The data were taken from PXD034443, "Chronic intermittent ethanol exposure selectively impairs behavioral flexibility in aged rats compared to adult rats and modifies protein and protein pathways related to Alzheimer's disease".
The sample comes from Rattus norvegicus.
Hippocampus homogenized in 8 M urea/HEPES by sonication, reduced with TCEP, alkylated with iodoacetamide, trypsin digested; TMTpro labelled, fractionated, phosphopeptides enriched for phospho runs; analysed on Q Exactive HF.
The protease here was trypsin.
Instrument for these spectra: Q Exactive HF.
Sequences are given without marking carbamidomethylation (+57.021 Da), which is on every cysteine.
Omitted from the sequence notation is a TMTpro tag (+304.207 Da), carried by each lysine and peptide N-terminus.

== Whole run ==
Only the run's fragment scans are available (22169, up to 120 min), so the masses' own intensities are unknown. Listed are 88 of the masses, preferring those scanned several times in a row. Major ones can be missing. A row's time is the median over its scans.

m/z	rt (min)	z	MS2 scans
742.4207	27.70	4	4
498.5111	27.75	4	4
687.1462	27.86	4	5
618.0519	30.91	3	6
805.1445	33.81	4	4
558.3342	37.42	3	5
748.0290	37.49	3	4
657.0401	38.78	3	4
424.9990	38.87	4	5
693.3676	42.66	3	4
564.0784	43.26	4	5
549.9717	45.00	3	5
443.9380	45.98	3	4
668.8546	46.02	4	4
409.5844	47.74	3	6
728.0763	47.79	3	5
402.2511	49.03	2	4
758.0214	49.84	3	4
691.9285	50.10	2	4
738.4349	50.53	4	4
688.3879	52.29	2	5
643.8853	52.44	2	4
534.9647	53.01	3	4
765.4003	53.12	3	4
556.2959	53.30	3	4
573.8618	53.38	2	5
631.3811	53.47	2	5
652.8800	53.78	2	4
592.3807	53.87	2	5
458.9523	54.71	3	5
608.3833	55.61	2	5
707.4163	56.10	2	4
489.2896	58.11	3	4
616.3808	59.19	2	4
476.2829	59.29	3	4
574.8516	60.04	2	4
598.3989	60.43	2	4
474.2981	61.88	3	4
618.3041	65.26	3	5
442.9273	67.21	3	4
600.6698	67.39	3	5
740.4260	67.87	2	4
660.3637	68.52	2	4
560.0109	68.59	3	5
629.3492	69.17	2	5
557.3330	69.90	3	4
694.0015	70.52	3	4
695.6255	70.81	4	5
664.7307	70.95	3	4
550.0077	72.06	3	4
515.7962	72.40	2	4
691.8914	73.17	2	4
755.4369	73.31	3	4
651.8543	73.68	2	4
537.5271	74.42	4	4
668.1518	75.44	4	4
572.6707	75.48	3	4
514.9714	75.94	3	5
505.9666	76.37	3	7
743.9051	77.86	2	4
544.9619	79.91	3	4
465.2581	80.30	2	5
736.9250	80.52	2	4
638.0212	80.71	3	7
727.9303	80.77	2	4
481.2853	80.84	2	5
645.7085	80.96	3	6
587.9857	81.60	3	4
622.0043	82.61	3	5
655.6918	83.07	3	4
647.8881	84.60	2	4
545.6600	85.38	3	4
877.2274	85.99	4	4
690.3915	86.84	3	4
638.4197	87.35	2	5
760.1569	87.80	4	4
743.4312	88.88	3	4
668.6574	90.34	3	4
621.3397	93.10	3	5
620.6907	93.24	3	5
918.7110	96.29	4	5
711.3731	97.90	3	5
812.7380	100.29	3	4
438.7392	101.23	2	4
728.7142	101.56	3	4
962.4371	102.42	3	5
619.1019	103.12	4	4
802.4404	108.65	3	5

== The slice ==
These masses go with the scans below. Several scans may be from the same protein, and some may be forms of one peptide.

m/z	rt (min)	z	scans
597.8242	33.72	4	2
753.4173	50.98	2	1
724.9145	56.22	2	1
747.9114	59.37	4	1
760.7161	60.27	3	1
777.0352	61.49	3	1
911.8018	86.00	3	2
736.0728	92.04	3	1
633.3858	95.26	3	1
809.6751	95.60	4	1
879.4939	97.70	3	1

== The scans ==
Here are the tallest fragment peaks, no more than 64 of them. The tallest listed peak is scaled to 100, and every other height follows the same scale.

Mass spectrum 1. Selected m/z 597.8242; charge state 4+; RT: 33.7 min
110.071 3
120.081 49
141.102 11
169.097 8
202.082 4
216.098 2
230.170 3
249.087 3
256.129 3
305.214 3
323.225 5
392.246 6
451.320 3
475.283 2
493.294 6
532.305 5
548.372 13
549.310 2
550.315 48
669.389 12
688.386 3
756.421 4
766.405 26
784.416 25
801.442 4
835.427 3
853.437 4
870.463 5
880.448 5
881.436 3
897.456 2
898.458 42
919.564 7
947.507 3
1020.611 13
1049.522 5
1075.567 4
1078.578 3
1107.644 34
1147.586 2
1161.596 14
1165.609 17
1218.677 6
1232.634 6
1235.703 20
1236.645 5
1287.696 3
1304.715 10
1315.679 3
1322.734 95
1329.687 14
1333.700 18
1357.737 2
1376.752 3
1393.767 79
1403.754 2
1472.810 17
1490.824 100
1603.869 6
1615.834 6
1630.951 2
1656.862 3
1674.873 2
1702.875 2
Assignments: y1 451.32, y2 548.37, y5 919.56, y6 1020.61, y7 1107.64, y8 1235.70, y9 1322.73, y10 1393.77, y11 1490.82, b1 392.25, b2 493.29, b3 550.32, b5 784.42, b6 898.46, y8-NH3 1218.68, y9-H2O 1304.72, y10-NH3 1376.75, y10-H2O 2+ 688.39, y11-H2O 1472.81, y13-NH3 1674.87, b2-H2O 475.28, b3-H2O 532.31, b5-H2O 766.41, b6-H2O 880.45, b6-NH3 881.44, b8-NH3 1049.52, a5 756.42, a6 870.46, int PA-CO 141.10, int PA 169.10, int SN 202.08, int SQ 216.10, int PAS 256.13, immonium F 120.08, tag ion 305.21
First choice: STGFSNPASQSTSQRPK
Est. probability: 0.99
Source protein: Coiled-coil domain containing 28A (Ccdc28a, A0A8I5ZQU5)

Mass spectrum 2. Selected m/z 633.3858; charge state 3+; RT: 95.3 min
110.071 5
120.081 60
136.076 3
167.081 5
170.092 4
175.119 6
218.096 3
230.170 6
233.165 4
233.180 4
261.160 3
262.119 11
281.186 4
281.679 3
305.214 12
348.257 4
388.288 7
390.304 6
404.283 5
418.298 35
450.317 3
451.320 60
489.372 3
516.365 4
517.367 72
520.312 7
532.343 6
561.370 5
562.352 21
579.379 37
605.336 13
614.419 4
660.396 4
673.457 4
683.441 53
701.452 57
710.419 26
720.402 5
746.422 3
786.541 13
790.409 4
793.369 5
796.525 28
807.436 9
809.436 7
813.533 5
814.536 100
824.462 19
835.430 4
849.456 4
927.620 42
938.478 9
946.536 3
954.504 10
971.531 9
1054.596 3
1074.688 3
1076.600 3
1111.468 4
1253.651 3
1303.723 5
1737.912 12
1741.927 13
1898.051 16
Assignments: y1 451.32, y2 579.38, y3 710.42, y4 824.46, y5 971.53, b1 418.30, b2 517.37, b3 614.42, b4 701.45, b5 814.54, b6 927.62, b7 1074.69, y2-H2O 561.37, y2-NH3 562.35, y2-NH3 2+ 281.68, y4-NH3 807.44, y5-NH3 954.50, b4-H2O 683.44, b5-H2O 796.53, a1 390.30, a2 489.37, a4 673.46, a5 786.54, int LF-CO 233.17, int LF 261.16, int FN 262.12, immonium F 120.08, tag ion 305.21
First choice: IVPSLLFNMQK
Est. probability: 0.99
Source protein: EFR3 homolog A (Efr3a, A0ABK0LXL3)

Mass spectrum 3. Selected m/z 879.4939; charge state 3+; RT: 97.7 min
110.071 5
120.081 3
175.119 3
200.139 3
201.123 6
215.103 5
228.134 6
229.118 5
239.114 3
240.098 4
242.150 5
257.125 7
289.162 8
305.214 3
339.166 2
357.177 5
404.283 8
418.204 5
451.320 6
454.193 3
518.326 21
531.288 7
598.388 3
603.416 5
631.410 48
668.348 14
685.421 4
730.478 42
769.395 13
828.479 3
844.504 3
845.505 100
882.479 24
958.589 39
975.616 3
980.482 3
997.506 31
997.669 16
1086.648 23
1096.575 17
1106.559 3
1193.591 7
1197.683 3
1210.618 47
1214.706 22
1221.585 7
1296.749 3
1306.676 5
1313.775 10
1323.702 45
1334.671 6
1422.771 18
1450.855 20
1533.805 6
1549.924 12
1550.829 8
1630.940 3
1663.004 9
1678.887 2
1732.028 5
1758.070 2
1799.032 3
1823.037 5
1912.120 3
Assignments: y1 175.12, y2 289.16, y3 418.20, y4 531.29, y5 668.35, y6 769.40, y7 882.48, y8 997.51, y9 1096.58, y10 1210.62, y11 1323.70, y12 1422.77, y13 1550.83, y14 1678.89, b1 404.28, b2 518.33, b3 631.41, b4 730.48, b5 845.51, b6 958.59, b7 1086.65, b8 1214.71, b9 1313.78, y8-NH3 980.48, y10-NH3 1193.59, y11-NH3 1306.68, y13-NH3 1533.81, b5-NH3 828.48, b8-NH3 1197.68, b9-NH3 1296.75, a3 603.42, int NI-CO 200.14, int DL-CO 201.12, int VD 215.10, int NI 228.13, int DL 229.12, int TH 239.11, int LQ 242.15, int QQ 257.13, int DLQ 357.18, immonium H 110.07, tag ion 305.21
First choice: VNIVDLQQVINVDLTHIENR
Est. probability: 0.99
Source protein: E3 UFM1-protein ligase 1 (Ufl1, B2GV24)

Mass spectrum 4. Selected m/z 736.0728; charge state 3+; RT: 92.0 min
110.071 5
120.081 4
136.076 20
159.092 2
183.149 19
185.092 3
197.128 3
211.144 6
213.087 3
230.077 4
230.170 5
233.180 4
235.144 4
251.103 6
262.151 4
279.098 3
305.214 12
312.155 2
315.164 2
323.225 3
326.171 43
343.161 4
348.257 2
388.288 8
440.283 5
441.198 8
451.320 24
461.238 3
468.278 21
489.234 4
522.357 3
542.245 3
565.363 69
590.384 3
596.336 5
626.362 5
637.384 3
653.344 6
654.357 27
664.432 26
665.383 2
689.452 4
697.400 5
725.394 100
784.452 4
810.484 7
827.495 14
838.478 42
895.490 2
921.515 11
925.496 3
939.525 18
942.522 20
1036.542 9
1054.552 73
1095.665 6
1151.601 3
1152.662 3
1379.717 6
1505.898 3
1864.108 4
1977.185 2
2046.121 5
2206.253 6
Assignments: y1 451.32, y2 565.36, y3 664.43, y4 827.50, y5 942.52, y7 1152.66, b1 468.28, b2 654.36, b3 725.39, b4 838.48, b5 939.53, b6 1054.55, b7 1151.60, b9 1379.72, y5-NH3 925.50, b5-H2O 921.52, b6-H2O 1036.54, a1 440.28, a2 626.36, a3 697.40, a4 810.48, int PI-CO 183.15, int DP-CO 185.09, int PI 211.14, int DP 213.09, int DY-CO 251.10, int DY 279.10, int DPI 326.17, int DPID 441.20, int PIDY 489.23, immonium Y 136.08, immonium W 159.09, tag ion 305.21
First choice: YWAITDPIDYVNK
Est. probability: 0.99
Source protein: 5-hydroxytryptamine receptor 1A (Htr1a, P19327)

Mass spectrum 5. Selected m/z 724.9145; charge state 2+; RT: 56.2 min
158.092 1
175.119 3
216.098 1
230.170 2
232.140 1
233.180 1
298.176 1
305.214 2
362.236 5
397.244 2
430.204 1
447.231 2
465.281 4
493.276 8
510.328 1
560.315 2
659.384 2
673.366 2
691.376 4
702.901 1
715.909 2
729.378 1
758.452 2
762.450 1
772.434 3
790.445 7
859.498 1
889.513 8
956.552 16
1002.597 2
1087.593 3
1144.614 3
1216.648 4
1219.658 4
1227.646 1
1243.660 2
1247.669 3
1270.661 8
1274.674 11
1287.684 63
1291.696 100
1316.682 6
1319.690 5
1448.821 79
Assignments: y1 175.12, y2 232.14, y4 447.23, y5 560.32, y6 659.38, y7 758.45, y8 859.50, y9 956.55, y10 1087.59, b1 362.24, b2 493.28, b4 691.38, b5 790.45, b6 889.51, b7 1002.60, y1-NH3 158.09, y4-NH3 430.20, b4-H2O 673.37, b5-H2O 772.43, a2 465.28, a5 762.45, parent-H2O 2+ 715.91, parent 1448.82, int PTV 298.18, int PTVV 397.24, int PTVVI 510.33, tag ion 305.21
First choice: GMPTVVISQGR
Est. probability: 0.99
Source protein: Dihydropyrimidinase-related protein 4 (Dpysl4, Q62951)

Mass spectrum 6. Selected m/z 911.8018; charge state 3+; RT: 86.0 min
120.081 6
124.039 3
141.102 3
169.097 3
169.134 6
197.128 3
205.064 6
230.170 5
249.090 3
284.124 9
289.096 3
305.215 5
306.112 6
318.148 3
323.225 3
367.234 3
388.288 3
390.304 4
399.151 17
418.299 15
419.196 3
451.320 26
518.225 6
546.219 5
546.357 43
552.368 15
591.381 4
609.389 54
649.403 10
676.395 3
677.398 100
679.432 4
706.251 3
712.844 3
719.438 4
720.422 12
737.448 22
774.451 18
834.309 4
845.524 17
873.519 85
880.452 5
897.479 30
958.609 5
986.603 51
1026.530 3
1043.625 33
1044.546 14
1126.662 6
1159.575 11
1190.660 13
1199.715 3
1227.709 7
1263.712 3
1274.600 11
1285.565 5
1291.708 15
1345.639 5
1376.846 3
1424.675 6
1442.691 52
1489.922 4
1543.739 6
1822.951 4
Assignments: y1 451.32, y2 552.37, y3 609.39, y4 737.45, y5 897.48, y6 1044.55, y7 1159.58, y8 1274.60, y9 1345.64, y10 1442.69, y11 1543.74, b1 418.30, b2 546.36, b3 677.40, b4 774.45, b5 873.52, b6 986.60, b7 1043.63, b8 1190.66, b9 1291.71, y3-H2O 591.38, y4-H2O 719.44, y4-NH3 720.42, y5-NH3 880.45, y6-H2O 1026.53, y10-H2O 1424.68, y10-H2O 2+ 712.84, b8-CH4SO 1126.66, b9-CH4SO 1227.71, a1 390.30, a3 649.40, a5 845.52, a6 958.61, a9 1263.71, int PA-CO 141.10, int PA 169.10, int PV-CO 169.13, int PV 197.13, int GM(+15.99) 205.06, int M(+15.99)T 249.09, int PAD 284.12, int CQ 289.10, int GM(+15.99)T 306.11, int LGM(+15.99) 318.15, int PVLG 367.23, int PADD 399.15, int LGM(+15.99)T 419.20, int PADDF 546.22, int PADDFC 706.25, immonium F 120.08, tag ion 305.22
First choice: LQMPVLGM(+15.99)TPADDFCQGTK
Est. probability: 0.99
Source protein: Dihydropyrimidinase-related protein 4 (Dpysl4, Q62951)

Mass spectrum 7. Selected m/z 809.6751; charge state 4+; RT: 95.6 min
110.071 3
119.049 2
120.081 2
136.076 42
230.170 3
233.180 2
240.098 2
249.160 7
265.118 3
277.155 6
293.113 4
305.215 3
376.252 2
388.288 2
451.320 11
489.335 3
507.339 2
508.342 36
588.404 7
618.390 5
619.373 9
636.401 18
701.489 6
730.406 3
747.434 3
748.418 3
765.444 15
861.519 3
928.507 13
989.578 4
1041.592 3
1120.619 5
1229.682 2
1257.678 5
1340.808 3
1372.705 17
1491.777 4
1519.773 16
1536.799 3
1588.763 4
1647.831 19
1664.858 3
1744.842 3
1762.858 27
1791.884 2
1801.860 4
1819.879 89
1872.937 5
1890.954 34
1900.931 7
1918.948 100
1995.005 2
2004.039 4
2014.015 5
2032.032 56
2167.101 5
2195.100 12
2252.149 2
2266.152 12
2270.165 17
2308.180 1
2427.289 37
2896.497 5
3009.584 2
Assignments: y1 451.32, y2 508.34, y3 636.40, y4 765.44, y5 928.51, y6 1041.59, b1 376.25, b2 489.34, b3 588.40, b4 701.49, b5 861.52, b6 989.58, b7 1120.62, b8 1257.68, b9 1372.71, b10 1519.77, b11 1647.83, b12 1762.86, b13 1819.88, b14 1918.95, b15 2032.03, b16 2195.10, b17 2308.18, y3-H2O 618.39, y3-NH3 619.37, y4-H2O 747.43, y4-NH3 748.42, b12-H2O 1744.84, b13-H2O 1801.86, b14-H2O 1900.93, b15-H2O 2014.02, a8 1229.68, a10 1491.78, a13 1791.88, a14 1890.95, a15 2004.04, a16 2167.10, int LY-CO 249.16, int YE-CO 265.12, int LY 277.16, int YE 293.11, immonium H 110.07, immonium F 120.08, immonium Y 136.08, tag ion 305.22
First choice: ALVLCQMHDFQDGVLYLYEQGK
Est. probability: 0.99
Source protein: Vacuolar protein sorting-associated protein 11 homolog (Vps11, D3ZTB4)

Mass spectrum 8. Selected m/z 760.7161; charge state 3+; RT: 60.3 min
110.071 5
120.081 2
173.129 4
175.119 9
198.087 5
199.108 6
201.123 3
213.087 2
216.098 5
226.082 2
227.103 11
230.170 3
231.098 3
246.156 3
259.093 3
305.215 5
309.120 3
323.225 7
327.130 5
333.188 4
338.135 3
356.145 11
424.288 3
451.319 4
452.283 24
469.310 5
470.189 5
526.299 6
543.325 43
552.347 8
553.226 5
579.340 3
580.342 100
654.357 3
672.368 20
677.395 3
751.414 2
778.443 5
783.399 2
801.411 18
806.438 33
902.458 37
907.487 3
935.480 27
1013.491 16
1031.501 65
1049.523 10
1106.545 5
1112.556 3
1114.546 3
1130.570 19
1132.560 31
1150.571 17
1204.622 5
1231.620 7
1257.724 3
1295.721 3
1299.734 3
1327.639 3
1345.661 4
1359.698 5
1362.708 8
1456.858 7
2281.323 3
Assignments: y1 175.12, y2 246.16, y3 333.19, y5 543.33, y6 672.37, y7 801.41, y8 902.46, y9 1031.50, y10 1130.57, y11 1231.62, y12 1345.66, b1 452.28, b2 580.34, b3 677.40, b4 806.44, b5 935.48, b6 1049.52, b7 1150.57, y5-NH3 526.30, y6-H2O 654.36, y7-H2O 783.40, y9-H2O 1013.49, y10-H2O 1112.56, y12-H2O 1327.64, b7-H2O 1132.56, a1 424.29, a2 552.35, a4 778.44, a5 907.49, int TV-CO 173.13, int NT-H2O 198.09, int PE-CO 199.11, int TV 201.12, int ET-H2O 213.09, int NT 216.10, int PE 227.10, int ET 231.10, int EE 259.09, int PEE-H2O 338.14, int PEE 356.15, int PEEN 470.19, immonium F 120.08, tag ion 305.22
First choice: FQPEENTVETEEPLSAR
Est. probability: 0.99
Source protein: GRAM domain containing 4 (Gramd4, A0ABK0L2H7)

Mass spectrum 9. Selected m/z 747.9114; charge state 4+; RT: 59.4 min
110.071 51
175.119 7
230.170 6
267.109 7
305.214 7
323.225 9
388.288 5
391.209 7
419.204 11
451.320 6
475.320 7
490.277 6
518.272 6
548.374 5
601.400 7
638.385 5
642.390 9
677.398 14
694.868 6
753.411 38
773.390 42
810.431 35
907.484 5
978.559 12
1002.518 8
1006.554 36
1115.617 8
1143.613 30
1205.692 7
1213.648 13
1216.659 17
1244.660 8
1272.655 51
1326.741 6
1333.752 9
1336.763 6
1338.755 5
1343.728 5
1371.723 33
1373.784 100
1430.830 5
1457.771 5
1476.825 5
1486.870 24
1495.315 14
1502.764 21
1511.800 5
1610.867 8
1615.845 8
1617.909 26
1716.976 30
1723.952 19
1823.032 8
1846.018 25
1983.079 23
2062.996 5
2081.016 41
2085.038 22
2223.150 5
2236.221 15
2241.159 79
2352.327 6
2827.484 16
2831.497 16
Assignments: y1 175.12, y8 773.39, y9 1205.69, y11 1373.78, y12 1486.87, y13 1617.91, y14 1716.98, y15 1846.02, y16 1983.08, y19 2236.22, b2 475.32, b3 638.39, b4 753.41, b5 810.43, b6 907.48, b7 1006.55, b8 1143.61, b9 1272.66, b10 1371.72, b11 1502.76, b12 1615.85, a7 978.56, a8 1115.62, a9 1244.66, a10 1343.73, int HE 267.11, int GPVH 391.21, int PAK 601.40, immonium H 110.07, tag ion 305.21
First choice: GLYDGPVHEVMLPAKPGSGTQAR
Est. probability: 0.99
Source protein: Dihydropyrimidinase-related protein 4 (Dpysl4, Q62951)

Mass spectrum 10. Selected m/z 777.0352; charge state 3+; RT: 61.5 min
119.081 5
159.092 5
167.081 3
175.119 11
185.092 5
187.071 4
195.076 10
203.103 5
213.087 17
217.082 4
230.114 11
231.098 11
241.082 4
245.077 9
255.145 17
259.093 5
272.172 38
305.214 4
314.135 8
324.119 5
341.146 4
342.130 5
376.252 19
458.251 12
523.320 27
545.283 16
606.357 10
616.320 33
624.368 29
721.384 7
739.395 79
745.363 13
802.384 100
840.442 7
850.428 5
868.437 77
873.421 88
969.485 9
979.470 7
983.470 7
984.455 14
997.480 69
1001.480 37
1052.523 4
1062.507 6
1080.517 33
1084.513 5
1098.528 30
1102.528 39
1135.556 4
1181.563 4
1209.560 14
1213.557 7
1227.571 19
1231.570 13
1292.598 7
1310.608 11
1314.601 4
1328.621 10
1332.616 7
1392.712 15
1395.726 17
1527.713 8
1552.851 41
Assignments: y1 175.12, y2 272.17, y3 458.25, y4 545.28, y5 616.32, y6 745.36, y7 802.38, y8 873.42, y9 1001.48, y10 1102.53, y11 1231.57, y12 1332.62, b1 376.25, b2 523.32, b3 624.37, b4 739.40, b5 868.44, b6 997.48, b7 1098.53, b8 1227.57, b9 1328.62, b11 1527.71, y2-NH3 255.15, y9-H2O 983.47, y9-NH3 984.46, y10-H2O 1084.51, y11-H2O 1213.56, y12-H2O 1314.60, b3-H2O 606.36, b4-H2O 721.38, b5-H2O 850.43, b6-H2O 979.47, b7-H2O 1080.52, b8-H2O 1209.56, b9-H2O 1310.61, a5 840.44, a6 969.49, int GE 187.07, int ET-CO 203.10, int ET-H2O 213.09, int TD 217.08, int TQ 230.11, int ET 231.10, int EE-H2O 241.08, int DE 245.08, int EE 259.09, immonium W 159.09, tag ion 305.21
First choice: AFTDEETETQAGEASWPR
Est. probability: 0.99
Source protein: DM1 locus, WD repeat containing (Dmwd, F1M3D2)

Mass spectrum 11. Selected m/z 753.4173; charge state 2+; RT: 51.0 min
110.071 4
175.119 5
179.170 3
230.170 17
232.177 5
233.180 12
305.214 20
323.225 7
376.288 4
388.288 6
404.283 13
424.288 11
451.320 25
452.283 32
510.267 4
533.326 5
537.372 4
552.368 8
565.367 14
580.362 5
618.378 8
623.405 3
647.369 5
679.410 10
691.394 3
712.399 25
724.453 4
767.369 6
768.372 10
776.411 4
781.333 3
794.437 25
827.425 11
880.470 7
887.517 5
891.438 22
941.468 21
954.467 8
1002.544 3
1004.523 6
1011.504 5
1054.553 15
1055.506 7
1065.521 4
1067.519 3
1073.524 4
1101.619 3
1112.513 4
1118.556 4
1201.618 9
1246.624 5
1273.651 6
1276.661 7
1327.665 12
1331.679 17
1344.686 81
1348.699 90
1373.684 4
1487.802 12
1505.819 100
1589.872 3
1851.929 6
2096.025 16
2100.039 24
Assignments: y1 451.32, y2 552.37, y3 712.40, y4 827.43, y5 941.47, y6 1054.55, b1 452.28, b2 565.37, b3 679.41, b4 794.44, b5 954.47, b6 1055.51, a1 424.29, a2 537.37, parent 1505.82, tag ion 305.21
First choice: FINDCTK
Est. probability: 0.99
Source protein: E3 UFM1-protein ligase 1 (Ufl1, B2GV24)

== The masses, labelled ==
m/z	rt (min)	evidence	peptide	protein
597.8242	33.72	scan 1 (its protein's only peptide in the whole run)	STGFSNPASQSTSQRPK	Ccdc28a (rests on one peptide)
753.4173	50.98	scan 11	FINDCTK	Ufl1
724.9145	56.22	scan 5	GMPTVVISQGR	Dpysl4
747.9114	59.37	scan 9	GLYDGPVHEVMLPAKPGSGTQAR	Dpysl4
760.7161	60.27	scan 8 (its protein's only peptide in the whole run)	FQPEENTVETEEPLSAR	Gramd4 (rests on one peptide)
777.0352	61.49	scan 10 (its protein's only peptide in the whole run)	AFTDEETETQAGEASWPR	Dmwd (rests on one peptide)
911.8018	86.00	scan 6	LQMPVLGM(+15.99)TPADDFCQGTK	Dpysl4
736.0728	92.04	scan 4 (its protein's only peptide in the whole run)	YWAITDPIDYVNK	Htr1a (rests on one peptide)
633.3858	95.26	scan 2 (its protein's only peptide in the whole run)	IVPSLLFNMQK	Efr3a (rests on one peptide)
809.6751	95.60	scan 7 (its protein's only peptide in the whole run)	ALVLCQMHDFQDGVLYLYEQGK	Vps11 (rests on one peptide)
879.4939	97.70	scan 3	VNIVDLQQVINVDLTHIENR	Ufl1

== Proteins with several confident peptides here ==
- Scans 3 and 11: 2 peptides of E3 UFM1-protein ligase 1 (Ufl1, B2GV24). These scans cover residues 77-96 and 368-374 of its 793 residues.
- Scans 5, 6 and 9: 3 peptides of Dihydropyrimidinase-related protein 4 (Dpysl4, Q62951). These scans cover residues 68-86, 433-443 and 489-511 of its 564 residues.